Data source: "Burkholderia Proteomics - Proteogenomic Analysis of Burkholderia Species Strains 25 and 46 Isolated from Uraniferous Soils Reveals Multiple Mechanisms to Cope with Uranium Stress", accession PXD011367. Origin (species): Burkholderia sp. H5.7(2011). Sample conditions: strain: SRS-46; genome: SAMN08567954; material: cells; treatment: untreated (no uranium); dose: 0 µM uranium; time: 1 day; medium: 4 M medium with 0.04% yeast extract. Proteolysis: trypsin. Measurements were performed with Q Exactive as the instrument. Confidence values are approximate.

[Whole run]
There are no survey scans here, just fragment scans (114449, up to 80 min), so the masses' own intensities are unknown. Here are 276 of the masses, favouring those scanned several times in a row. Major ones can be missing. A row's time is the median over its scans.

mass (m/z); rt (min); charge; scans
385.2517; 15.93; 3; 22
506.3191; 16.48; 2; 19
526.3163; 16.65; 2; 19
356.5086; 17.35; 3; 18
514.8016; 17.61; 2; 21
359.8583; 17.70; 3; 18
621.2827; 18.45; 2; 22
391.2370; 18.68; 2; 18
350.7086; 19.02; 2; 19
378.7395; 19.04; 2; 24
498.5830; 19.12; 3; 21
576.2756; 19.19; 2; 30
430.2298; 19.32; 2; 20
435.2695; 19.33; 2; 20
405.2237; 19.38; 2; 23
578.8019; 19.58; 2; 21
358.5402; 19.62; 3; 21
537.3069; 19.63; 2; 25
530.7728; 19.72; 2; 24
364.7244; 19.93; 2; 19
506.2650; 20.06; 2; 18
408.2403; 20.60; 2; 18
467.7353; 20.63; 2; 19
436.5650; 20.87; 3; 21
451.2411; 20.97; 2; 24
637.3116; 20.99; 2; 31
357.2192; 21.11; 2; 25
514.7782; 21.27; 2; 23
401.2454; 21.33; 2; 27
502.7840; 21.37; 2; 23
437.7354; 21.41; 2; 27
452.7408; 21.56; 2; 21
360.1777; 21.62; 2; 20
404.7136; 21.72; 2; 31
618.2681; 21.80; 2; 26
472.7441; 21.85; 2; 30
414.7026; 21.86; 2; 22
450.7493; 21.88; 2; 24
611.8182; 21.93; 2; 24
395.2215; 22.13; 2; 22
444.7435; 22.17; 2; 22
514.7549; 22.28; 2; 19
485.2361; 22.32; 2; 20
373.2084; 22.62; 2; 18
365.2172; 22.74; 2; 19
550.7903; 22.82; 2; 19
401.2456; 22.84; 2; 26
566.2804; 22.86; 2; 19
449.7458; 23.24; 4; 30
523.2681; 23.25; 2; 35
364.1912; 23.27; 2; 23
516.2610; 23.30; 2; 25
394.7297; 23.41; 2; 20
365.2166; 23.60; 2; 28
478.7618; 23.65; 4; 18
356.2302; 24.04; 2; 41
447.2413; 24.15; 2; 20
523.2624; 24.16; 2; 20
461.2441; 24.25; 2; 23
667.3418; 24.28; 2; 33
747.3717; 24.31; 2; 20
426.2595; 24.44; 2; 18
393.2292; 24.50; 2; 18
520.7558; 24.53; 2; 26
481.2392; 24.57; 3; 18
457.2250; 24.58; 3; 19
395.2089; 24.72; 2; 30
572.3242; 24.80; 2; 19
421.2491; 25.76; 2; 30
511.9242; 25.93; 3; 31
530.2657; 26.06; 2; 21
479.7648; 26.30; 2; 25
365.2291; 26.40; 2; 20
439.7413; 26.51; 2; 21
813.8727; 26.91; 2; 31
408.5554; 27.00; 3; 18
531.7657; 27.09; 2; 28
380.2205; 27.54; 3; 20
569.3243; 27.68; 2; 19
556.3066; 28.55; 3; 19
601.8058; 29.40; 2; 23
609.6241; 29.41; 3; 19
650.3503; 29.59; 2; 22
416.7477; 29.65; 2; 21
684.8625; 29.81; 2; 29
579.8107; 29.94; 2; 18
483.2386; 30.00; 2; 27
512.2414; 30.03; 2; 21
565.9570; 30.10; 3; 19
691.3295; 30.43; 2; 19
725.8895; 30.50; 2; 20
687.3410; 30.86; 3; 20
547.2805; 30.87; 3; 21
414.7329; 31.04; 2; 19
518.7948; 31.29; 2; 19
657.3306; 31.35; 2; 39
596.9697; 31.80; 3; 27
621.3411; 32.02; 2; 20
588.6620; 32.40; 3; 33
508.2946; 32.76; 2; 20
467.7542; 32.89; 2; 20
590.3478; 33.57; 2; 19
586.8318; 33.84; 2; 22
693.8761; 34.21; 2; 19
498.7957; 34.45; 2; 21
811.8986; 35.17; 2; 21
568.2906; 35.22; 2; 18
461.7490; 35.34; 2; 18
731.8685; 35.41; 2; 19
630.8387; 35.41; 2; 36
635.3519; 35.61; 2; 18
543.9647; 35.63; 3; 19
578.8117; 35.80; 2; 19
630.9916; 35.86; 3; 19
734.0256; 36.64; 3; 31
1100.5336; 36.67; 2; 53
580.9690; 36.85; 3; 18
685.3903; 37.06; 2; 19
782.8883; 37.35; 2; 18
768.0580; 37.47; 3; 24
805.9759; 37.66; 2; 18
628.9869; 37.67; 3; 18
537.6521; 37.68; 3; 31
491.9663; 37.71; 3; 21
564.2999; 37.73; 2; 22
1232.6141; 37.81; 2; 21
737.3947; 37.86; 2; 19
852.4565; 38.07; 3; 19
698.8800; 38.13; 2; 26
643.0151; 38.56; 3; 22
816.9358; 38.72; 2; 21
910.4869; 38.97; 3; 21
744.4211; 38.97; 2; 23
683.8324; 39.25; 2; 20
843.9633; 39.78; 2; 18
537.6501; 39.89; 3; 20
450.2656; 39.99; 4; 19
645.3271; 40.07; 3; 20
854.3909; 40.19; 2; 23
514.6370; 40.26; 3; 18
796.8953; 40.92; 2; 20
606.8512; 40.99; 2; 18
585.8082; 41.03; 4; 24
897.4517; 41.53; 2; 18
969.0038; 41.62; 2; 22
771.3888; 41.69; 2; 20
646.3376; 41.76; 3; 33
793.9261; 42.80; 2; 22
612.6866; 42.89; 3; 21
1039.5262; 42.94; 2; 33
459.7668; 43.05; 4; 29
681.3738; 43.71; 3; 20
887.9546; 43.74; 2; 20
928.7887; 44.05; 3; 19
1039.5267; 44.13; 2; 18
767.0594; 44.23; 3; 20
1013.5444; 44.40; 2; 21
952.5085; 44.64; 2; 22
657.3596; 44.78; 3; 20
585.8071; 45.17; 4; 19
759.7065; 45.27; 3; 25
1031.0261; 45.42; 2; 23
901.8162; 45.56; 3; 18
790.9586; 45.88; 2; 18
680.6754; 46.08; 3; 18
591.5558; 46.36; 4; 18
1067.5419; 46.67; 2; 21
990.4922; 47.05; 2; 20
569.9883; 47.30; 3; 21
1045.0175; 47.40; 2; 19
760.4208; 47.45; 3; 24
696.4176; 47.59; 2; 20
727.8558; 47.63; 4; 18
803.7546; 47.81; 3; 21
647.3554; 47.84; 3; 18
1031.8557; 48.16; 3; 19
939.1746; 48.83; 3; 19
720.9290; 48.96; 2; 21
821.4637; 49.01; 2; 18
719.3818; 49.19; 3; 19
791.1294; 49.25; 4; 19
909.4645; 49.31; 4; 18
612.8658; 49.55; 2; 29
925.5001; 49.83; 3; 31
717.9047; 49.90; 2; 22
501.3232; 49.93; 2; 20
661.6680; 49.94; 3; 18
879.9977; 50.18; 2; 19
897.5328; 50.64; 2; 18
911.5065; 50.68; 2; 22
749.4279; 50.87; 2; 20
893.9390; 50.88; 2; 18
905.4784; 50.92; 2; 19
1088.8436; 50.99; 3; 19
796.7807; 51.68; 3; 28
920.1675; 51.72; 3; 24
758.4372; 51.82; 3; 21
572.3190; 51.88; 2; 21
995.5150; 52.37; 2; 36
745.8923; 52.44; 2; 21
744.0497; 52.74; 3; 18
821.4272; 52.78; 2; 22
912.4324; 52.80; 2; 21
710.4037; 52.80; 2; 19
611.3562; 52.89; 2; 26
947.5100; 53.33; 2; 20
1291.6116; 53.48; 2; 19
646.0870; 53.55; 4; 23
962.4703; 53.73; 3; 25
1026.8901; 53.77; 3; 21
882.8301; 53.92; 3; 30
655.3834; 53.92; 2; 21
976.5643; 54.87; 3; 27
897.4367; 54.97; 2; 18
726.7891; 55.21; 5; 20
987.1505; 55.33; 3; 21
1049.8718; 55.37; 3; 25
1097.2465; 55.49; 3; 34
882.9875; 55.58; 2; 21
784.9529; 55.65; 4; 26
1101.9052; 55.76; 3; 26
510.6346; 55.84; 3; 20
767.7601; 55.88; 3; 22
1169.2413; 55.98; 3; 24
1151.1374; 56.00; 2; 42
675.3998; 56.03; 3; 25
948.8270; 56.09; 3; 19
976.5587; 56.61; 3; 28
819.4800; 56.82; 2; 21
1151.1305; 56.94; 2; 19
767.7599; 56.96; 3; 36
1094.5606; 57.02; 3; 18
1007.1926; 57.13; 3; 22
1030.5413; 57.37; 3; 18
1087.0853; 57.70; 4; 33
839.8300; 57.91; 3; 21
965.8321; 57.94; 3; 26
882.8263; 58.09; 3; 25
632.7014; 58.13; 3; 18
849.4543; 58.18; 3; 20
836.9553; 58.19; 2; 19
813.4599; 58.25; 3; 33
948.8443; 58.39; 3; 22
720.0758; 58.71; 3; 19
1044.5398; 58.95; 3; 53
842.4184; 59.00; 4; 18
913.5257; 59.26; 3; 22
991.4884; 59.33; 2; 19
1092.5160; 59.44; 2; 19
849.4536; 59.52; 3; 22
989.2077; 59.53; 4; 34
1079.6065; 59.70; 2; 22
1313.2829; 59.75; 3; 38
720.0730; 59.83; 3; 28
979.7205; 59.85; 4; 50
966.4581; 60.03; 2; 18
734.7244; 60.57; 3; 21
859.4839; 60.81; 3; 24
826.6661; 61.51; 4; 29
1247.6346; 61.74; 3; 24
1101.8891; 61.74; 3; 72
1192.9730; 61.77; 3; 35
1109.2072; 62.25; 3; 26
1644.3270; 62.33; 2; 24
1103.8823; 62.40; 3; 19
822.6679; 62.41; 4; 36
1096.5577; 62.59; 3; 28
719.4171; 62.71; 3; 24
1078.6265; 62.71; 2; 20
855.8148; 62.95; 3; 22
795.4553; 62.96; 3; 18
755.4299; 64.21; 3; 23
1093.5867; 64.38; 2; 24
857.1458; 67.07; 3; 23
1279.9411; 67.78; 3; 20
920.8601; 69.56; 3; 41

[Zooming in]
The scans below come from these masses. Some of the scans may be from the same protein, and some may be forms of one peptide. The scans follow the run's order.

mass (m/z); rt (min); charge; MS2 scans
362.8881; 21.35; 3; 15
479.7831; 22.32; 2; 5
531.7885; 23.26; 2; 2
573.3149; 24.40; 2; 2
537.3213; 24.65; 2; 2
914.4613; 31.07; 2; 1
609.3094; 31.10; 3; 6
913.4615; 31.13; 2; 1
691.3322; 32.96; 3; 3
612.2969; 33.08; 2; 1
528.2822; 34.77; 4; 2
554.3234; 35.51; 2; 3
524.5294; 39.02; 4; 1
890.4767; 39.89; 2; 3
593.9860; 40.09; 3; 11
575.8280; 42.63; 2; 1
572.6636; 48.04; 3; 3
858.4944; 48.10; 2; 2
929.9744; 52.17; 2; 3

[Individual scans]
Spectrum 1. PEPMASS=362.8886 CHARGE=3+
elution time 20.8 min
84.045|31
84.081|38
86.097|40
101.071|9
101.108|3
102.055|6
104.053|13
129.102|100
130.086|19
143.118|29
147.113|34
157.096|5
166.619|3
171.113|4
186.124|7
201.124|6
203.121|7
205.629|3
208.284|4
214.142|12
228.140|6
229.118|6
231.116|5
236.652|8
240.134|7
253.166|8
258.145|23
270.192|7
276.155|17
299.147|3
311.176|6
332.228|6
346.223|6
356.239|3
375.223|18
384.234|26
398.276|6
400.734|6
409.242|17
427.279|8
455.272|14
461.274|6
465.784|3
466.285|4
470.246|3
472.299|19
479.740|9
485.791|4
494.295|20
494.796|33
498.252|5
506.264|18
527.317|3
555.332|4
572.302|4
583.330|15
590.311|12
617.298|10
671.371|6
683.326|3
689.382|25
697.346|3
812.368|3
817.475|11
Likeliest peptide: VGIKVEEGKK
Chance of being right: 99%
Protein: Large ribosomal subunit protein uL24 (rplX, A0A081V0X5, Burkholderia cepacia)
Annotation: 129.102 = a2 | 86.097 = imm(L/I) | 84.081 = imm(K-NH3) | 147.113 = y1 | 84.045 = imm(E-H2O) | 143.118 = internal GI-CO | 689.382 = y6 | 494.295 = y9^2+ | 130.086 = y1-NH3 | 409.242 = y7^2+ | 590.311 = y5 | 817.475 = y7 | 186.124 = internal GK | 201.124 = internal VE-CO | 102.055 = imm(E) | 398.276 = b4 | 671.371 = y6-H2O | 400.734 = y7-NH3^2+ | 229.118 = internal VE | 461.274 = y4 | 332.228 = y3 | 157.096 = b2 | 171.113 = internal GI | 572.302 = y5-H2O | 465.784 = y8^2+ | 101.108 = imm(K) | 166.619 = y3^2+
Likely interfering peptide: IRNAQMVEK (3+, m/z 363.53): 270.192 = b2 | 276.155 = y2 | 375.223 = y3 | 384.234 = b3 | 455.272 = b4 | 506.264 = y4 | 583.330 = b5

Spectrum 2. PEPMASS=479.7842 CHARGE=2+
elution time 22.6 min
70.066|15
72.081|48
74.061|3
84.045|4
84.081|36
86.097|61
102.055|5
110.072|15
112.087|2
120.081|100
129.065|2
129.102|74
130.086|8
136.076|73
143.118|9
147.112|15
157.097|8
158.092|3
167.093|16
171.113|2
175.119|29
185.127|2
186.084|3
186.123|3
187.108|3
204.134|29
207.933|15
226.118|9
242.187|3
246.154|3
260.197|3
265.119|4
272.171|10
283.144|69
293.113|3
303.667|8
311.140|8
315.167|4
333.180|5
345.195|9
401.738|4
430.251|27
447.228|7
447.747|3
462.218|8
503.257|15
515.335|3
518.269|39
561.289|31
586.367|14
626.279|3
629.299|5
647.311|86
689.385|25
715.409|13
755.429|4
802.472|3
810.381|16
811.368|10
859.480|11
Relative to scan 1, this peptide measures about 128.09 Da lighter. Shared peaks include that scan's b2 and y1. Shifted by that mass: that scan's y3 to 204.134 (y2 here), y4 to 333.180 (y3 here), y5 to 462.218 (y4 here), y6 to 561.289 (y5 here), y7 to 689.385 (y6 here).
Likeliest peptide: VGIKVEEGK
Chance of being right: 99%
Protein: Large ribosomal subunit protein uL24 (rplX, A0A081V0X5, Burkholderia cepacia)
Annotation: 129.102 = a2 | 86.097 = imm(L/I) | 72.081 = imm(V) | 84.081 = imm(K-NH3) | 561.289 = y5 | 204.134 = y2 | 430.251 = y8^2+ | 689.385 = y6 | 147.112 = y1 | 859.480 = y8 | 345.195 = y6^2+ | 130.086 = y1-NH3 | 462.218 = y4 | 157.097 = b2 | 102.055 = imm(E) | 333.180 = y3 | 755.429 = b7 | 401.738 = y7^2+ | 315.167 = y3-H2O | 84.045 = imm(E-H2O) | 242.187 = a3 | 802.472 = y7 | 187.108 = y2-NH3 | 186.123 = y2-H2O

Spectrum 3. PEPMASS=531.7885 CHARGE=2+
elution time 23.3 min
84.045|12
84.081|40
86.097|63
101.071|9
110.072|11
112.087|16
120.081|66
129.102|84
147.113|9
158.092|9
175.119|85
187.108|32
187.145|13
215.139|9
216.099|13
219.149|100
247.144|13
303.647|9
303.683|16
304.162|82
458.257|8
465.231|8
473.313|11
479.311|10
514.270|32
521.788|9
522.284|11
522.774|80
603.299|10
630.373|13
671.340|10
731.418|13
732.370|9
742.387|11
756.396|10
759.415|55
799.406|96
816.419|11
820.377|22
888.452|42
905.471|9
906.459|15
Likeliest peptide: FVGLADRER
Chance of being right: 30%
Lower-ranked matches: FVGLARDER (5%)
Protein: ATP-binding cassette domain-containing protein (E3D37_02925, A0AAX2RZC1, Burkholderia cepacia), if the peptide is right
Annotation for the first candidate: 219.149 = a2 | 799.406 = y7-NH3 | 175.119 = y1 | 304.162 = b3 | 522.774 = precursor-H2O^2+ | 120.081 = imm(F) | 86.097 = imm(L/I) | 759.415 = b7 | 888.452 = b8 | 112.087 = imm(R-NH3) | 731.418 = a7 | 247.144 = b2 | 84.045 = imm(E-H2O) | 742.387 = b7-NH3 | 816.419 = y7 | 158.092 = y1-NH3 | 458.257 = y8^2+

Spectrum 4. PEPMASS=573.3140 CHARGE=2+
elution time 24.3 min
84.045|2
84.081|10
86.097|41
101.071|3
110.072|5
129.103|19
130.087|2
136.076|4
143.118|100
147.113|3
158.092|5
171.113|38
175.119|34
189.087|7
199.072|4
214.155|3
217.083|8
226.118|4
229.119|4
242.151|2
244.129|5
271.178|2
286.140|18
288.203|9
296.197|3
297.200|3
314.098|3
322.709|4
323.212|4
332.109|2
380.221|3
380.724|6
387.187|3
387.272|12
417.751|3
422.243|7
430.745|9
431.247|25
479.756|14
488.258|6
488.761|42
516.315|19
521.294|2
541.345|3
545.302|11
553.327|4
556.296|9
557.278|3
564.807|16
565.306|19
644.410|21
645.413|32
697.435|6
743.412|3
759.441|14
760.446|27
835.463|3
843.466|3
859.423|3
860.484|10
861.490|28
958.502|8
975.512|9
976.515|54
Likeliest peptide: GLDTDKEVIR
Chance of being right: 99%
Protein: Enoyl-[acyl-carrier-protein] reductase [NADH] (fabV, A0AAW3NWH1, Burkholderia ubonensis)
Annotation: 143.118 = a2 | 86.097 = imm(L/I) | 171.113 = b2 | 175.119 = y1 | 644.410 = y5 | 516.315 = y4 | 286.140 = b3 | 759.441 = y6 | 387.272 = y3 | 860.484 = y7 | 84.081 = imm(K-NH3) | 430.745 = y7^2+ | 288.203 = y2 | 975.512 = y8 | 217.083 = internal DT | 189.087 = internal DT-CO | 488.258 = y8^2+ | 158.092 = y1-NH3 | 244.129 = internal DK | 199.072 = internal DT-H2O | 229.119 = internal LD | 322.709 = y5^2+ | 387.187 = b4 | 843.466 = y7-NH3 | 380.221 = y6^2+ | 314.098 = internal DTD-H2O | 332.109 = internal DTD | 84.045 = imm(E-H2O) | 271.178 = y2-NH3

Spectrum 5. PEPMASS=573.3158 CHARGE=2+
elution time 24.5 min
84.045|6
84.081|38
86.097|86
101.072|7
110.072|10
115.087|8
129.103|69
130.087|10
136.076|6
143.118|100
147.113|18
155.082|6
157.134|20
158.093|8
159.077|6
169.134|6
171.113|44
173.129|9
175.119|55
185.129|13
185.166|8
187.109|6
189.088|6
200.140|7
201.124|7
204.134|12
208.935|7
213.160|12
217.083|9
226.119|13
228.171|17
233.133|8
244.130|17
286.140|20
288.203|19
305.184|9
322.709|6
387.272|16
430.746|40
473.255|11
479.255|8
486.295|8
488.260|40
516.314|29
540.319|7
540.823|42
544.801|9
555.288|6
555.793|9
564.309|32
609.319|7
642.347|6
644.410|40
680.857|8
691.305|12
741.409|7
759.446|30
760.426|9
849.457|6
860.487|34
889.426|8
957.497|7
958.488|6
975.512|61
Same precursor as scan 4 and at about the same time. Recurring here: that scan's y3, y4, y5, y5^2+, y7, y7^2+, y8 and y8^2+.
Likeliest peptide: GLDTDKEVIR
Chance of being right: 99%
Protein: Enoyl-[acyl-carrier-protein] reductase [NADH] (fabV, A0AAW3NWH1, Burkholderia ubonensis)
Annotation: 143.118 = a2 | 86.097 = imm(L/I) | 975.512 = y8 | 175.119 = y1 | 171.113 = b2 | 488.260 = y8^2+ | 430.746 = y7^2+ | 644.410 = y5 | 84.081 = imm(K-NH3) | 860.487 = y7 | 564.309 = precursor-H2O^2+ | 516.314 = y4 | 286.140 = b3 | 288.203 = y2 | 244.130 = internal DK | 387.272 = y3 | 213.160 = internal VI | 544.801 = y9^2+ | 217.083 = internal DT | 158.093 = y1-NH3 | 479.255 = y8-H2O^2+ | 185.166 = internal VI-CO | 957.497 = y8-H2O | 189.088 = internal DT-CO | 84.045 = imm(E-H2O) | 322.709 = y5^2+ | 958.488 = y8-NH3

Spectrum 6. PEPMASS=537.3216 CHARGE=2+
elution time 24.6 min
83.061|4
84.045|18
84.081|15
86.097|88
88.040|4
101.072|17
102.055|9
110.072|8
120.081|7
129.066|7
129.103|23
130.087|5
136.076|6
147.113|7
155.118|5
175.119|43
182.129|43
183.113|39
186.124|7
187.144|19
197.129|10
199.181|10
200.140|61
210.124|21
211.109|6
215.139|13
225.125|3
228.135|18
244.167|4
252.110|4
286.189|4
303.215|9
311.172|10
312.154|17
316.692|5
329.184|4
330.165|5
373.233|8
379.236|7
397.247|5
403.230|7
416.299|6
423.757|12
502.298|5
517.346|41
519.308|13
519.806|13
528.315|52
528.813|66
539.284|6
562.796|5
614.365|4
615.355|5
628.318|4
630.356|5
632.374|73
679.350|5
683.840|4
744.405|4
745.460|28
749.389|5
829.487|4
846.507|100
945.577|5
Likeliest peptide: QVTIDTIKR
Chance of being right: 99%
Protein: Enoyl-[acyl-carrier-protein] reductase [NADH] (fabV, A0AAW3NWH1, Burkholderia ubonensis)
Annotation: 846.507 = y7 | 86.097 = imm(L/I) | 632.374 = y5 | 528.813 = precursor-NH3^2+ | 200.140 = a2 | 528.315 = precursor-H2O^2+ | 175.119 = y1 | 517.346 = y4 | 745.460 = y6 | 210.124 = b2-H2O | 187.144 = internal TI-CO | 84.045 = imm(Q-NH3) | 228.135 = b2 | 312.154 = b3-NH3 | 101.072 = a1 | 84.081 = imm(K-NH3) | 215.139 = internal TI | 423.757 = y7^2+ | 311.172 = b3-H2O | 197.129 = internal TI-H2O | 303.215 = y2 | 373.233 = y6^2+ | 416.299 = y3 | 539.284 = b5-H2O | 211.109 = b2-NH3 | 945.577 = y8 | 330.165 = internal TID | 316.692 = y5^2+ | 286.189 = y2-NH3 | 829.487 = y7-NH3 | 88.040 = imm(D) | 614.365 = y5-H2O | 329.184 = b3

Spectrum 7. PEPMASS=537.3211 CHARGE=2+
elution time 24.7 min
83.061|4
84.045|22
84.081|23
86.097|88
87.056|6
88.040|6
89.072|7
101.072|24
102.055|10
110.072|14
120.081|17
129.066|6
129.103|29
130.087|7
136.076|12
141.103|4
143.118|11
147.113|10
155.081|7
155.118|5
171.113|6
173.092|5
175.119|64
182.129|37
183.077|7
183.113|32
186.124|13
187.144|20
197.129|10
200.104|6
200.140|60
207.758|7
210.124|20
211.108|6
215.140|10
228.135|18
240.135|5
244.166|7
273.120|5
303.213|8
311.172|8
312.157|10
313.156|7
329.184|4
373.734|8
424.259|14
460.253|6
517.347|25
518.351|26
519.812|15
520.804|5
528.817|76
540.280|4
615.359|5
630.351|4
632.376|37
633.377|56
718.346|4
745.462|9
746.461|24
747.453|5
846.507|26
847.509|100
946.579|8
The same precursor as scan 6 and at about the same time. Shared peaks include scan 6's b2, b3, y1, y2, y4, y5, y6 and y7.
Likeliest peptide: QVTIDTIKR
Chance of being right: 99%
Protein: Enoyl-[acyl-carrier-protein] reductase [NADH] (fabV, A0AAW3NWH1, Burkholderia ubonensis)
Annotation: 86.097 = imm(L/I) | 175.119 = y1 | 200.140 = a2 | 632.376 = y5 | 846.507 = y7 | 517.347 = y4 | 101.072 = a1 | 84.081 = imm(K-NH3) | 84.045 = imm(Q-NH3) | 210.124 = b2-H2O | 228.135 = b2 | 424.259 = b4-H2O | 312.157 = b3-NH3 | 745.462 = y6 | 303.213 = y2 | 311.172 = b3-H2O | 211.108 = b2-NH3 | 88.040 = imm(D) | 329.184 = b3

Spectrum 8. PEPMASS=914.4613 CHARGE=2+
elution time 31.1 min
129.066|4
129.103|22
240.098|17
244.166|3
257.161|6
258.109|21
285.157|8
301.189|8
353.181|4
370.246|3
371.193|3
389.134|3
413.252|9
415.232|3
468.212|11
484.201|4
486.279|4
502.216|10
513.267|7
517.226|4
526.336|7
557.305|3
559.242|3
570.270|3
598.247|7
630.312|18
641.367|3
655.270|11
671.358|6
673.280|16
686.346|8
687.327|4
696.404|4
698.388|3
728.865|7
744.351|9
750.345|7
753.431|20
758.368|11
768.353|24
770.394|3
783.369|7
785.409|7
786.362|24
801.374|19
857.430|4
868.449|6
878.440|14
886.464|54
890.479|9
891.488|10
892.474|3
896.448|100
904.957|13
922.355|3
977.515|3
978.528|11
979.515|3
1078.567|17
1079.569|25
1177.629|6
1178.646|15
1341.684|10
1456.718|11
Likeliest peptide: EQIDYVTSHGPIANGPK at M+2
Chance of being right: 99%
Protein: a variant or close relative of Enoyl-[acyl-carrier-protein] reductase [NADH] (fabV, A0AAW3NWH1, Burkholderia ubonensis)
Annotation: 1079.569 = y11 isotope | 129.103 = y1-H2O | 258.109 = b2 | 753.431 = y8 | 240.098 = b2-H2O | 1078.567 = y11 | 904.957 = precursor-NH3^2+ | 468.212 = b4-H2O | 891.488 = y9 isotope | 890.479 = y9 | 301.189 = y3 | 783.369 = b15-NH3^2+ | 1177.629 = y12 | 696.404 = y7 | 353.181 = b3-H2O | 371.193 = b3 | 977.515 = y10 | 244.166 = y2 | 415.232 = y4

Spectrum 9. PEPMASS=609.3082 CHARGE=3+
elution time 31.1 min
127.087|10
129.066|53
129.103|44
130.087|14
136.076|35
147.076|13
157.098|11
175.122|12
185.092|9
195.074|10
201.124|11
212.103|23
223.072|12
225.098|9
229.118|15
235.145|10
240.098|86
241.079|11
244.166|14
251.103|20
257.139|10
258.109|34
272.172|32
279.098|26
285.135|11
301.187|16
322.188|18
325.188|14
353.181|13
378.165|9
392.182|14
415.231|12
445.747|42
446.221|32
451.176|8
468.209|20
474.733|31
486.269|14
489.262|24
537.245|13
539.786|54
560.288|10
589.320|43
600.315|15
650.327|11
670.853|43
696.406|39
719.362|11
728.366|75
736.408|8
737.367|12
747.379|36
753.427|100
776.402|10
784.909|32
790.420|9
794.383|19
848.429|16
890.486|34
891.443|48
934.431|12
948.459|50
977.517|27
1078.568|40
Likeliest peptide: EQIDYVTSHGPIANGPK
Chance of being right: 99%
Protein: a variant or close relative of Enoyl-[acyl-carrier-protein] reductase [NADH] (fabV, A0AAW3NWH1, Burkholderia ubonensis)
Annotation: 753.427 = y8 | 240.098 = b2-H2O | 728.366 = y14^2+ | 539.786 = y11^2+ | 129.103 = y1-H2O | 670.853 = y13^2+ | 589.320 = y12^2+ | 445.747 = y9^2+ | 1078.568 = y11 | 696.406 = y7 | 136.076 = imm(Y) | 258.109 = b2 | 890.486 = y9 | 784.909 = y15^2+ | 977.517 = y10 | 279.098 = internal DY | 489.262 = y10^2+ | 468.209 = b4-H2O | 251.103 = internal DY-CO | 301.187 = y3 | 229.118 = internal ID | 392.182 = internal IDY | 244.166 = y2 | 130.087 = y1-NH3 | 486.269 = y5 | 537.245 = b9^2+ | 353.181 = b3-H2O | 415.231 = y4 | 241.079 = b2-NH3 | 201.124 = internal VT | 719.362 = y14-H2O^2+ | 776.402 = y15-NH3^2+ | 378.165 = internal DYV | 225.098 = internal SH
Likely interfering peptide: VGIGPGSIC[Carbamidomethyl]TTR (2+, m/z 609.32): 157.098 = b2 | 650.327 = y5 | 737.367 = y6 | 794.383 = y7 | 891.443 = y8 | 948.459 = y9

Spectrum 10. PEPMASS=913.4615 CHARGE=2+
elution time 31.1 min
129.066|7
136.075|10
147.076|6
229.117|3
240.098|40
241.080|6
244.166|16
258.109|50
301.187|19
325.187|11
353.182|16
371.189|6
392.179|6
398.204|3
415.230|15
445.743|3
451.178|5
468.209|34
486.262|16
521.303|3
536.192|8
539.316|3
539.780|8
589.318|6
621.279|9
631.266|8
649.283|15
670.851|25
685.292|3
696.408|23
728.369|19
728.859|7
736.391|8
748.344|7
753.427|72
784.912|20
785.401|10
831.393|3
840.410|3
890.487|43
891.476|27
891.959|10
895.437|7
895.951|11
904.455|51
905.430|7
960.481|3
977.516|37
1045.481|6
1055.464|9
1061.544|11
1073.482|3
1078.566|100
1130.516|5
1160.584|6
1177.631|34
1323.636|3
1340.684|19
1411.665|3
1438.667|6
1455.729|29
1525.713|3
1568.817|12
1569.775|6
The same neutral mass as scan 9, at another charge and at about the same time. Shared peaks include that scan's y9^2+, y10, y11, y11^2+, y12^2+, y13^2+, y14^2+ and y15^2+.
Likeliest peptide: EQIDYVTSHGPIANGPK
Chance of being right: 99%
Protein: a variant or close relative of Enoyl-[acyl-carrier-protein] reductase [NADH] (fabV, A0AAW3NWH1, Burkholderia ubonensis)
Annotation: 1078.566 = y11 | 753.427 = y8 | 904.455 = precursor-H2O^2+ | 258.109 = b2 | 890.487 = y9 | 240.098 = b2-H2O | 977.516 = y10 | 1177.631 = y12 | 468.209 = b4-H2O | 1455.729 = y14 | 670.851 = y13^2+ | 696.408 = y7 | 784.912 = y15^2+ | 301.187 = y3 | 1340.684 = y13 | 728.369 = y14^2+ | 486.262 = y5 | 353.182 = b3-H2O | 244.166 = y2 | 415.230 = y4 | 649.283 = b5 | 1568.817 = y15 | 1061.544 = y11-NH3 | 136.075 = imm(Y) | 1055.464 = b9-H2O | 631.266 = b5-H2O | 736.391 = y8-NH3 | 539.780 = y11^2+ | 748.344 = b6 | 392.179 = internal IDY | 1160.584 = y12-NH3 | 371.189 = b3 | 589.318 = y12^2+ | 241.080 = b2-NH3 | 1130.516 = b10 | 1073.482 = b9 | 229.117 = internal ID | 1411.665 = b13 | 398.204 = y4-NH3 | 840.410 = b16^2+ | 1525.713 = b14 | 831.393 = b7-H2O | 960.481 = y10-NH3 | 445.743 = y9^2+ | 1323.636 = b12-NH3

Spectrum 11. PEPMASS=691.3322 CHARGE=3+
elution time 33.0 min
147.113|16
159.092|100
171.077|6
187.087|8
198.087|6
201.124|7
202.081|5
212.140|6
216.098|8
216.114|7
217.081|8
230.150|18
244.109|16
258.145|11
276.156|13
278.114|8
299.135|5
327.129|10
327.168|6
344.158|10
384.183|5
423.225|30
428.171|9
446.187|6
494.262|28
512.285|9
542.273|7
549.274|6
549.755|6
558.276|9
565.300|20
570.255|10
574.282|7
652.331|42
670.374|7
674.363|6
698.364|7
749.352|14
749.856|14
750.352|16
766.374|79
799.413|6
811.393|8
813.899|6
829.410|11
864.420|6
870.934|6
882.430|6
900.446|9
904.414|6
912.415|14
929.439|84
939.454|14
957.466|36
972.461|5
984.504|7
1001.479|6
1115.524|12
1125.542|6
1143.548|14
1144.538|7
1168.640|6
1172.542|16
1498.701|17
Likeliest peptide: AGSETKPGTAGWYNSAAFEK
Chance of being right: 99%
Protein: Enoyl-[acyl-carrier-protein] reductase [NADH] (fabV, A0AAW3NWH1, Burkholderia ubonensis)
Annotation: 159.092 = imm(W) | 929.439 = y8 | 766.374 = y7 | 652.331 = y6 | 957.466 = b11 | 423.225 = y3 | 494.262 = y4 | 565.300 = y5 | 230.150 = internal TK | 1498.701 = y14 | 750.352 = y14^2+ isotope | 244.109 = internal GW | 1172.542 = y10 | 147.113 = y1 | 749.856 = y14^2+ | 939.454 = b11-H2O | 1143.548 = b12 | 749.352 = y7-NH3 | 912.415 = y8-NH3 | 276.156 = y2 | 1115.524 = y9 | 829.410 = b9 | 258.145 = y2-H2O | 327.129 = b4-H2O | 344.158 = internal NSAA | 900.446 = b10 | 811.393 = b9-H2O | 216.098 = b3 | 217.081 = internal SE | 278.114 = internal YN | 216.114 = internal GW-CO | 574.282 = b6 | 813.899 = y15^2+ | 549.755 = y9-NH3^2+ | 446.187 = b5 | 864.420 = y16^2+ | 327.168 = b7-H2O^2+ | 198.087 = b3-H2O | 882.430 = b10-H2O | 1125.542 = b12-H2O | 212.140 = internal TK-H2O | 972.461 = y18^2+ | 202.081 = internal NS

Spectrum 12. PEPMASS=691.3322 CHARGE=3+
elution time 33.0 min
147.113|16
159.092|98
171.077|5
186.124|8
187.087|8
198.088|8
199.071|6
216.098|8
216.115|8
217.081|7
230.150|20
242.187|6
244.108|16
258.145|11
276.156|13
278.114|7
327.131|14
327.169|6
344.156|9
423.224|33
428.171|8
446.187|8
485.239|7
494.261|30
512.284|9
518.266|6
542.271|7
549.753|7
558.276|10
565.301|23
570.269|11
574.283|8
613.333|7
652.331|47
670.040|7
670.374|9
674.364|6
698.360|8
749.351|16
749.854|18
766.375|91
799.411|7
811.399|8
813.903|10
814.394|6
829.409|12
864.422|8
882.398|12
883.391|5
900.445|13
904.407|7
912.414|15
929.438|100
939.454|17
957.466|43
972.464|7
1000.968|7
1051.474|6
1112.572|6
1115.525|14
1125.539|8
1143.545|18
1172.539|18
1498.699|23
Same precursor as scan 11 and at about the same time. The peaks in common include scan 11's y8, y9, y10, y14, y14^2+, y15^2+, y16^2+ and y18^2+.
Likeliest peptide: AGSETKPGTAGWYNSAAFEK
Chance of being right: 99%
Protein: Enoyl-[acyl-carrier-protein] reductase [NADH] (fabV, A0AAW3NWH1, Burkholderia ubonensis)
Annotation: 929.438 = y8 | 159.092 = imm(W) | 766.375 = y7 | 652.331 = y6 | 957.466 = b11 | 423.224 = y3 | 494.261 = y4 | 565.301 = y5 | 1498.699 = y14 | 230.150 = internal TK | 1172.539 = y10 | 749.854 = y14^2+ | 1143.545 = b12 | 939.454 = b11-H2O | 147.113 = y1 | 244.108 = internal GW | 749.351 = y7-NH3 | 912.414 = y8-NH3 | 1115.525 = y9 | 327.131 = b4-H2O | 276.156 = y2 | 900.445 = b10 | 829.409 = b9 | 570.269 = internal PGTAGW | 258.145 = y2-H2O | 813.903 = y15^2+ | 344.156 = internal NSAA | 811.399 = b9-H2O | 864.422 = y16^2+ | 1125.539 = b12-H2O | 198.088 = b3-H2O | 216.115 = internal GW-CO | 446.187 = b5 | 216.098 = b3 | 574.283 = b6 | 278.114 = internal YN | 217.081 = internal SE | 972.464 = y18^2+ | 549.753 = y9-NH3^2+ | 1000.968 = y19^2+ | 199.071 = internal SE-H2O | 327.169 = b7-H2O^2+

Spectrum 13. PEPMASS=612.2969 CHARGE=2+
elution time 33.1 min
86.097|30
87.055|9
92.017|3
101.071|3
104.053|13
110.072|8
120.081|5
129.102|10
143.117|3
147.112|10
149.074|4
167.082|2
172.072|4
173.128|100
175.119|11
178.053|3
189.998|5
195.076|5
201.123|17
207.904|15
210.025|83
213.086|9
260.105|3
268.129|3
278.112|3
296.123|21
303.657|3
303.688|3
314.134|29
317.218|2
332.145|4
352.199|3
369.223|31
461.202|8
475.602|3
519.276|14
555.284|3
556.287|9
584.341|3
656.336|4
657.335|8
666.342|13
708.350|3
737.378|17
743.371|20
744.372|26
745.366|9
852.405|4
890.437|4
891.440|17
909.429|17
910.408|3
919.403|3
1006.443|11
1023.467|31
Likeliest peptide: SINGDAFSDAVK
Chance of being right: 99%
Protein: Enoyl-[acyl-carrier-protein] reductase [NADH] (fabV, A0AAW3NWH1, Burkholderia ubonensis)
Annotation: 173.128 = a2 | 1023.467 = y10 | 86.097 = imm(L/I) | 201.123 = b2 | 737.378 = y7 | 909.429 = y9 | 519.276 = y5 | 666.342 = y6 | 1006.443 = y10-NH3 | 129.102 = y1-H2O | 147.112 = y1 | 87.055 = imm(N) | 120.081 = imm(F) | 852.405 = y8 | 317.218 = y3

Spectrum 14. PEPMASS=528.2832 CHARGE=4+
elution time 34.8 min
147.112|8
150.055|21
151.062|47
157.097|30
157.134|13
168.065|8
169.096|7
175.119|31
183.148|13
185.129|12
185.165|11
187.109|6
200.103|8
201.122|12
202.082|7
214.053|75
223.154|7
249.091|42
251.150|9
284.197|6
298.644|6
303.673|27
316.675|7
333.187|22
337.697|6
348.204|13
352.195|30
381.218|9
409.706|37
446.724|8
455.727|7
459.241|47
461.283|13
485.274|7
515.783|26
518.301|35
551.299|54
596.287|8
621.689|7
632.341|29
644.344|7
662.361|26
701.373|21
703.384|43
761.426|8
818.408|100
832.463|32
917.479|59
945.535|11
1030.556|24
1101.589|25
Likeliest peptide: TM[Oxidation]PLHISNVALVDANGKASR
Chance of being right: 99%
Protein: Large ribosomal subunit protein uL24 (rplX, A0A081V0X5, Burkholderia cepacia)
Annotation: 818.408 = y8 | 917.479 = y9 | 551.299 = y11^2+ | 459.241 = y9^2+ | 703.384 = y7 | 249.091 = b2 | 409.706 = y8^2+ | 518.301 = y5 | 175.119 = y1 | 352.195 = y7^2+ | 632.341 = y6 | 515.783 = y10^2+ | 662.361 = internal PLHISN | 1101.589 = y11 | 1030.556 = y10 | 333.187 = y3 | 701.373 = y14^2+ | 157.134 = internal AL-CO | 348.204 = internal PLH | 461.283 = y4 | 185.129 = internal AL | 201.122 = internal IS | 251.150 = internal LH | 446.724 = b8-H2O^2+ | 596.287 = b5 | 455.727 = b8^2+ | 202.082 = internal SN | 223.154 = internal LH-CO | 316.675 = y6^2+ | 284.197 = internal VAL | 298.644 = b5^2+

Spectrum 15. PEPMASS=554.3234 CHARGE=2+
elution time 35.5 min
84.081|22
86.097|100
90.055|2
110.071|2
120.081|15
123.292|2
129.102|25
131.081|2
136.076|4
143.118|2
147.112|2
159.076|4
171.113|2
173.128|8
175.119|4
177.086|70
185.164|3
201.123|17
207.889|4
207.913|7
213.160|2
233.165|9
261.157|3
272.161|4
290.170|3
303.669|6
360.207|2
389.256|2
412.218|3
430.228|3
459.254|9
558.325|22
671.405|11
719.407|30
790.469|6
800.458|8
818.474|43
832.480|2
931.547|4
Likeliest peptide: FLKTTGAVLSA
Chance of being right: 99%
Protein: Large ribosomal subunit protein uL24 (rplX, A0A081V0X5, Burkholderia cepacia)
Annotation: 86.097 = imm(L/I) | 177.086 = y2 | 818.474 = b8 | 719.407 = b7 | 84.081 = imm(K-NH3) | 201.123 = internal LS | 120.081 = imm(F) | 233.165 = a2 | 800.458 = b8-H2O | 173.128 = internal LS-CO | 159.076 = y2-H2O | 272.161 = y3-H2O | 290.170 = y3 | 185.164 = internal VL-CO | 261.157 = b2 | 90.055 = y1 | 143.118 = internal AV-CO | 360.207 = b7^2+ | 389.256 = b3 | 171.113 = internal AV | 213.160 = internal VL

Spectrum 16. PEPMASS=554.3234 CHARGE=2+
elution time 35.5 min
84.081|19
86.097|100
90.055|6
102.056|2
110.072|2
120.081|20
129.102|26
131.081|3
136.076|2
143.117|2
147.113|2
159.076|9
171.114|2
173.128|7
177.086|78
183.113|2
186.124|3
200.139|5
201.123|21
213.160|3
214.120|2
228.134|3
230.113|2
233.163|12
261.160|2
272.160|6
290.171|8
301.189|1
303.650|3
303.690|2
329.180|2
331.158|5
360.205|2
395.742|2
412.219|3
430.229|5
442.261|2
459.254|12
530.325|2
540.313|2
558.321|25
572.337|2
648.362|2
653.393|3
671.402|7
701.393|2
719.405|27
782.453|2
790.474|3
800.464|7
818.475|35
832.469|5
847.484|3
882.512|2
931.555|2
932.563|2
Same precursor as scan 15 and at about the same time. The peaks in common include scan 15's b2, b7, b7^2+, b8, y1, y2 and y3.
Likeliest peptide: FLKTTGAVLSA
Chance of being right: 99%
Protein: Large ribosomal subunit protein uL24 (rplX, A0A081V0X5, Burkholderia cepacia)
Annotation: 86.097 = imm(L/I) | 177.086 = y2 | 818.475 = b8 | 719.405 = b7 | 201.123 = internal LS | 120.081 = imm(F) | 84.081 = imm(K-NH3) | 233.163 = a2 | 159.076 = y2-H2O | 290.171 = y3 | 800.464 = b8-H2O | 173.128 = internal LS-CO | 272.160 = y3-H2O | 90.055 = y1 | 331.158 = internal TTGA | 228.134 = internal GAV | 847.484 = y9 | 790.474 = a8 | 213.160 = internal VL | 261.160 = b2 | 701.393 = b7-H2O | 932.563 = b9 isotope | 648.362 = b6 | 230.113 = internal TGA | 183.113 = internal LS-H2O | 931.555 = b9 | 360.205 = b7^2+ | 329.180 = internal TGAV | 442.261 = y5-H2O

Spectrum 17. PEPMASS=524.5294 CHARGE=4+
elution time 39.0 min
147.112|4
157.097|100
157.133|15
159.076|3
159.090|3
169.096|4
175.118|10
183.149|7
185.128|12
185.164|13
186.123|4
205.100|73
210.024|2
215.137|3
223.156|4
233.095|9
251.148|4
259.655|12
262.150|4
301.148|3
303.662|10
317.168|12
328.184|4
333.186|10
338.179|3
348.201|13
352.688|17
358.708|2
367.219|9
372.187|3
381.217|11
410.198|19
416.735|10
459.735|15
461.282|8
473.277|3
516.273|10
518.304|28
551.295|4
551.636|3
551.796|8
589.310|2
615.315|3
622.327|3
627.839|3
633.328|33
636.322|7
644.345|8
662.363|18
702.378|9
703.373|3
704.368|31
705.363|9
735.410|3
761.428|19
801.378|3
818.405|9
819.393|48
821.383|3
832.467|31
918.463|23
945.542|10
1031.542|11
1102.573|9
Compared with scan 14, this peptide measures about 15.02 Da lighter. Recurring here: that scan's y1, y3, y4 and y5.
Likeliest peptide: TMPLHISNVALVDAN[Deamidated]GKASR
Chance of being right: 99%
Protein: Large ribosomal subunit protein uL24 (rplX, A0A081V0X5, Burkholderia cepacia)
Annotation: 205.100 = a2 | 819.393 = y8 | 633.328 = y6 | 704.368 = y7 | 518.304 = y5 | 918.463 = y9 | 410.198 = y8^2+ | 662.363 = internal PLHISN | 352.688 = y7^2+ | 459.735 = y9^2+ | 157.133 = internal AL-CO | 348.201 = internal PLH | 317.168 = y6^2+ | 259.655 = y5^2+ | 185.128 = internal AL | 1031.542 = y10 | 333.186 = y3 | 516.273 = y10^2+ | 175.118 = y1 | 233.095 = b2 | 1102.573 = y11 | 551.796 = y11^2+ | 461.282 = y4 | 262.150 = y2 | 251.148 = internal LH | 186.123 = internal GK | 328.184 = internal LVD | 223.156 = internal LH-CO | 801.378 = y8-H2O | 338.179 = b6-H2O^2+ | 372.187 = internal SNVA | 301.148 = internal SNV | 615.315 = y6-H2O | 159.076 = internal AS

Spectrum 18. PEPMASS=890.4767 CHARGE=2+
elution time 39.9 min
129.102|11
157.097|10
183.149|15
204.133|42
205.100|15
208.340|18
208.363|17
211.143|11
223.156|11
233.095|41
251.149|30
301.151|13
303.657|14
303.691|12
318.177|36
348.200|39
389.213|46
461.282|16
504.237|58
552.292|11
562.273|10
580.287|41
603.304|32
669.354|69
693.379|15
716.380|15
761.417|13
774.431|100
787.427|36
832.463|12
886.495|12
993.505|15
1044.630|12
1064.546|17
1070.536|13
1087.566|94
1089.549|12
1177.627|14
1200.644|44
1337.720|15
Compared with scan 17, the neutral mass is about 315.15 Da lighter. Shared peaks include scan 17's b2. Moved by the same mass: that scan's y6 to 318.177 (y3 here), y7 to 389.213 (y4 here), y8 to 504.237 (y5 here), y9 to 603.304 (y6 here), y10 to 716.380 (y7 here).
Likeliest peptide: TMPLHISNVALVDANGK
Chance of being right: 99%
Protein: Large ribosomal subunit protein uL24 (rplX, A0A081V0X5, Burkholderia cepacia)
Annotation: 774.431 = y15^2+ | 1087.566 = y11 | 669.354 = y13^2+ | 504.237 = y5 | 389.213 = y4 | 1200.644 = y12 | 204.133 = y2 | 233.095 = b2 | 580.287 = b5 | 348.200 = internal PLH | 318.177 = y3 | 787.427 = y8 | 603.304 = y6 | 251.149 = internal LH | 1064.546 = b10 | 461.282 = internal PLHI | 716.380 = y7 | 693.379 = b6 | 1337.720 = y13 | 993.505 = b9 | 205.100 = a2 | 183.149 = internal PL-CO | 1177.627 = b11 | 301.151 = y3-NH3 | 1070.536 = y11-NH3 | 886.495 = y9 | 552.292 = a5 | 223.156 = internal LH-CO | 129.102 = y1-H2O | 211.143 = internal PL | 562.273 = b5-H2O

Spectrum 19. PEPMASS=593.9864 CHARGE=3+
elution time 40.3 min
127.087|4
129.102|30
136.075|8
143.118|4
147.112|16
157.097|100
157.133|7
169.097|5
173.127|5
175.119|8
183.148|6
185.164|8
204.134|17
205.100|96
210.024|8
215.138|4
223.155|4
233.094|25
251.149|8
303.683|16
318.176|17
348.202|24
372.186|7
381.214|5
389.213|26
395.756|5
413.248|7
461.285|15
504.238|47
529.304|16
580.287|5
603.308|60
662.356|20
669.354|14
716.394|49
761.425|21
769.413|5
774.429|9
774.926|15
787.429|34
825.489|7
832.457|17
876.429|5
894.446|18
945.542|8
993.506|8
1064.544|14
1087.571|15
Same neutral mass as scan 18, in a different charge state and at about the same time. The peaks in common include that scan's y4, y5, y6, y7, y8, y11, y13^2+ and y15^2+.
Likeliest peptide: TMPLHISNVALVDANGK
Chance of being right: 99%
Protein: Large ribosomal subunit protein uL24 (rplX, A0A081V0X5, Burkholderia cepacia)
Annotation: 205.100 = a2 | 603.308 = y6 | 716.394 = y7 | 504.238 = y5 | 787.429 = y8 | 129.102 = y1-H2O | 389.213 = y4 | 233.094 = b2 | 348.202 = internal PLH | 662.356 = internal PLHISN | 894.446 = b8 | 204.134 = y2 | 318.176 = y3 | 147.112 = y1 | 1087.571 = y11 | 774.926 = y15^2+ isotope | 461.285 = internal PLHI | 1064.544 = b10 | 669.354 = y13^2+ | 774.429 = y15^2+ | 993.506 = b9 | 251.149 = internal LH | 372.186 = y4-NH3 | 876.429 = b8-H2O | 580.287 = b5 | 769.413 = y8-H2O | 223.155 = internal LH-CO

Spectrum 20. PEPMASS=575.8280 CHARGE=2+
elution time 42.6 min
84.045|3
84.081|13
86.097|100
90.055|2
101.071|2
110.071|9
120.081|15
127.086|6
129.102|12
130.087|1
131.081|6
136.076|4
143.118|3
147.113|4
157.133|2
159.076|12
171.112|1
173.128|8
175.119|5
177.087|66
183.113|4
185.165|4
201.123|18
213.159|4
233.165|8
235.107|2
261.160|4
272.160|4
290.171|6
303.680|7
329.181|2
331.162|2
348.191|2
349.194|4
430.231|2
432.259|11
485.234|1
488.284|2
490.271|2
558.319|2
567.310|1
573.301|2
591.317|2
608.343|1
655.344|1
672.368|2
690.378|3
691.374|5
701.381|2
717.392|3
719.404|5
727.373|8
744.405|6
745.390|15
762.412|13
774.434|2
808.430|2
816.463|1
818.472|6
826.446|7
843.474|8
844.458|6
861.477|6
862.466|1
Compared with scan 15, this peptide measures about 43.01 Da heavier. Shared peaks include that scan's b2, y1, y2 and y3. Moved by the same mass: that scan's b3 to 432.259, b7 to 762.412, b8 to 861.477.
Likeliest peptide: FLK[Carbamyl]TTGAVLSA
Chance of being right: 90%
Protein: Large ribosomal subunit protein uL24 (rplX, A0A081V0X5, Burkholderia cepacia)
Annotation: 86.097 = imm(L/I) | 177.087 = y2 | 201.123 = internal LS | 745.390 = b7-NH3 | 120.081 = imm(F) | 762.412 = b7 | 159.076 = y2-H2O | 432.259 = b3 | 173.128 = internal LS-CO | 233.165 = a2 | 843.474 = b8-H2O | 290.171 = y3 | 861.477 = b8 | 844.458 = b8-NH3 | 744.405 = b7-H2O | 719.404 = y8 | 691.374 = b6 | 261.160 = b2 | 272.160 = y3-H2O | 183.113 = internal LS-H2O | 185.165 = internal VL-CO | 213.159 = internal VL | 143.118 = internal AV-CO | 90.055 = y1 | 331.162 = internal TTGA | 701.381 = y8-H2O | 329.181 = internal TGAV | 567.310 = precursor-NH3^2+ | 171.112 = internal AV

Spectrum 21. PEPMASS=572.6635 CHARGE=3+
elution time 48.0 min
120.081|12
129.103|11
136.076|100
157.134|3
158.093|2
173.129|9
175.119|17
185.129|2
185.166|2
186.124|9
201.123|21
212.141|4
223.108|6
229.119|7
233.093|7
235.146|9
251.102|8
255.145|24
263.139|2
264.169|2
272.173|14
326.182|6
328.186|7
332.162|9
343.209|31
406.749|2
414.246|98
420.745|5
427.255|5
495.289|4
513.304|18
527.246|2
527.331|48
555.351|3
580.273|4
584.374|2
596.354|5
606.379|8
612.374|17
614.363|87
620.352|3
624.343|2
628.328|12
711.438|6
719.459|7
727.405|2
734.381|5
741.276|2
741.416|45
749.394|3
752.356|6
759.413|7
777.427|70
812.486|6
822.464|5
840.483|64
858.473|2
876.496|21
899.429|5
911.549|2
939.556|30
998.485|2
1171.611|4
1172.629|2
Likeliest peptide: DLGKVDLVVYSLAAPR
Chance of being right: 99%
Protein: Enoyl-[acyl-carrier-protein] reductase [NADH] (fabV, A0AAW3NWH1, Burkholderia ubonensis)
Annotation: 136.076 = imm(Y) | 414.246 = y4 | 614.363 = y6 | 777.427 = y7 | 840.483 = b8 | 527.331 = y5 | 741.416 = b7 | 343.209 = y3 | 939.556 = b9 | 255.145 = y2-NH3 | 876.496 = y8 | 201.123 = a2 | 513.304 = b5 | 175.119 = y1 | 272.173 = y2 | 628.328 = b6 | 235.146 = internal VY-CO | 186.124 = internal GK | 251.102 = internal YS | 233.093 = internal YS-H2O | 759.413 = y7-H2O | 328.186 = internal VDL | 229.119 = b2 | 223.108 = internal YS-CO | 812.486 = a8 | 326.182 = y3-NH3 | 596.354 = y6-H2O | 427.255 = internal VDLV | 420.745 = b8^2+ | 495.289 = b5-H2O | 157.134 = internal LA-CO | 263.139 = internal VY | 1172.629 = b11-NH3 | 264.169 = y5^2+ | 158.093 = y1-NH3 | 185.129 = internal LA

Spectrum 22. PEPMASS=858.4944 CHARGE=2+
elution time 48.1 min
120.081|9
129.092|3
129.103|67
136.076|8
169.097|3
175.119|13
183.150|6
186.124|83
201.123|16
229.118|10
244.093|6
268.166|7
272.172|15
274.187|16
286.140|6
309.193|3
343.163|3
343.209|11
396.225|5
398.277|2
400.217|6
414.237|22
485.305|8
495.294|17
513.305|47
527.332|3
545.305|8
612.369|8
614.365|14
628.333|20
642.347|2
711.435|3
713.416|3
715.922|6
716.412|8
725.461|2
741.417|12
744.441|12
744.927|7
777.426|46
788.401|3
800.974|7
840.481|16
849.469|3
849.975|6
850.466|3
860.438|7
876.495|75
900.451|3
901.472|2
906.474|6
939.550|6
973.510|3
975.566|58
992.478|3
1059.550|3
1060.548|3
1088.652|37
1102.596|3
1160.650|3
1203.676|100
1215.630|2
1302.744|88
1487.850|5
Same neutral mass as scan 21, in a different charge state and at about the same time. Recurring here: that scan's b9, y1, y2, y3, y5, y6, y7 and y8.
Likeliest peptide: DLGKVDLVVYSLAAPR
Chance of being right: 99%
Protein: Enoyl-[acyl-carrier-protein] reductase [NADH] (fabV, A0AAW3NWH1, Burkholderia ubonensis)
Annotation: 1203.676 = y11 | 1302.744 = b12 | 186.124 = internal GK | 876.495 = y8 | 975.566 = y9 | 513.305 = b5 | 777.426 = y7 | 1088.652 = y10 | 414.237 = b4 | 628.333 = b6 | 495.294 = b5-H2O | 201.123 = a2 | 840.481 = b8 | 272.172 = y2 | 614.365 = y6 | 175.119 = y1 | 741.417 = b7 | 744.441 = y14^2+ | 343.209 = y3 | 229.118 = b2 | 136.076 = imm(Y) | 485.305 = a5 | 800.974 = y15^2+ | 939.550 = b9 | 286.140 = b3 | 400.217 = internal GKVD | 849.975 = precursor-NH3^2+ | 715.922 = y13^2+ | 396.225 = b4-H2O | 1487.850 = y14 | 169.097 = internal AP | 713.416 = a7 | 527.332 = y5 | 398.277 = internal LGKV

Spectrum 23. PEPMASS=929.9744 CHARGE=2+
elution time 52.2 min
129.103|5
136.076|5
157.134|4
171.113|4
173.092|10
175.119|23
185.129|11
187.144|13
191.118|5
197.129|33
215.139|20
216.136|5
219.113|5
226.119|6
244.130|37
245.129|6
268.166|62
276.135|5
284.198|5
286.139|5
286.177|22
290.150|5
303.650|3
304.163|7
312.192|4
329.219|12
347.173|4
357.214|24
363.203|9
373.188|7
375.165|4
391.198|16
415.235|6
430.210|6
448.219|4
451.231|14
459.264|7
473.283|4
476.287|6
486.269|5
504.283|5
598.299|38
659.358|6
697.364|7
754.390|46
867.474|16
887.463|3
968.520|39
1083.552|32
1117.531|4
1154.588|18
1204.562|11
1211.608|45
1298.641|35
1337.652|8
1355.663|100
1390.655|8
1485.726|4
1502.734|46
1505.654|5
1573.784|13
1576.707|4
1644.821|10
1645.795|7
Likeliest peptide: ITAAFGSGADTLGVFFER
Chance of being right: 99%
Protein: Enoyl-[acyl-carrier-protein] reductase [NADH] (fabV, A0AAW3NWH1, Burkholderia ubonensis)
Annotation: 1355.663 = y13 | 268.166 = b3-H2O | 754.390 = y6 | 1502.734 = y14 | 1211.608 = y11 | 968.520 = y8 | 598.299 = y4 | 244.130 = internal TAA | 1298.641 = y12 | 197.129 = b2-H2O | 1083.552 = y9 | 357.214 = b4 | 175.119 = y1 | 286.177 = b3 | 215.139 = b2 | 1154.588 = y10 | 391.198 = internal TAAF | 867.474 = y7 | 451.231 = y3 | 187.144 = a2 | 329.219 = a4 | 173.092 = internal TA | 1337.652 = y13-H2O | 304.163 = y2 | 697.364 = y5 | 476.287 = a5 | 226.119 = internal TAA-H2O | 486.269 = b5-H2O | 219.113 = internal AF | 191.118 = internal AF-CO | 290.150 = internal AAF | 276.135 = internal AFG | 504.283 = b5 | 171.113 = internal LG | 347.173 = internal AAFG

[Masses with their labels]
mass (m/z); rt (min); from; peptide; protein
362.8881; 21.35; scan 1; VGIKVEEGKK; rplX
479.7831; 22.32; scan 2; VGIKVEEGK; rplX
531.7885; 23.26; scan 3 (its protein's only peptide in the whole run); FVGLADRER (only a guess); ATP-binding cassette domain-containing protein (A0AAX2RZC1), if the peptide is right (rests on one peptide)
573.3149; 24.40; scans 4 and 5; GLDTDKEVIR; fabV
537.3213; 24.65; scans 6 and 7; QVTIDTIKR; fabV
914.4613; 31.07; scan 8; EQIDYVTSHGPIANGPK at M+2; a variant or close relative of fabV
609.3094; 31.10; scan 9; EQIDYVTSHGPIANGPK; a variant or close relative of fabV
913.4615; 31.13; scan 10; EQIDYVTSHGPIANGPK; a variant or close relative of fabV
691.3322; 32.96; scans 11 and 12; AGSETKPGTAGWYNSAAFEK; fabV
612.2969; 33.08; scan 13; SINGDAFSDAVK; fabV
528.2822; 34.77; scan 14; TM[Oxidation]PLHISNVALVDANGKASR; rplX
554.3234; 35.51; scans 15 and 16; FLKTTGAVLSA; rplX
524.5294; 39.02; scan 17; TMPLHISNVALVDAN[Deamidated]GKASR; rplX
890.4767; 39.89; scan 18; TMPLHISNVALVDANGK; rplX
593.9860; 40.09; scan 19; TMPLHISNVALVDANGK; rplX
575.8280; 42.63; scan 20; FLK[Carbamyl]TTGAVLSA; rplX
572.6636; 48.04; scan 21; DLGKVDLVVYSLAAPR; fabV
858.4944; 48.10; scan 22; DLGKVDLVVYSLAAPR; fabV
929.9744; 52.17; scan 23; ITAAFGSGADTLGVFFER; fabV

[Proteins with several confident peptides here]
- Scans 1, 2, 14, 15, 16, 17, 18, 19 and 20: 5 peptides of Large ribosomal subunit protein uL24 (rplX, A0A081V0X5, Burkholderia cepacia). These scans cover residues 60-89 and 92-102 of its 102 residues.
- Scans 4, 5, 6, 7, 8, 9, 10, 11, 12, 13, 21, 22 and 23: 7 peptides of Enoyl-[acyl-carrier-protein] reductase [NADH] (fabV, A0AAW3NWH1, Burkholderia ubonensis) or of its close relatives.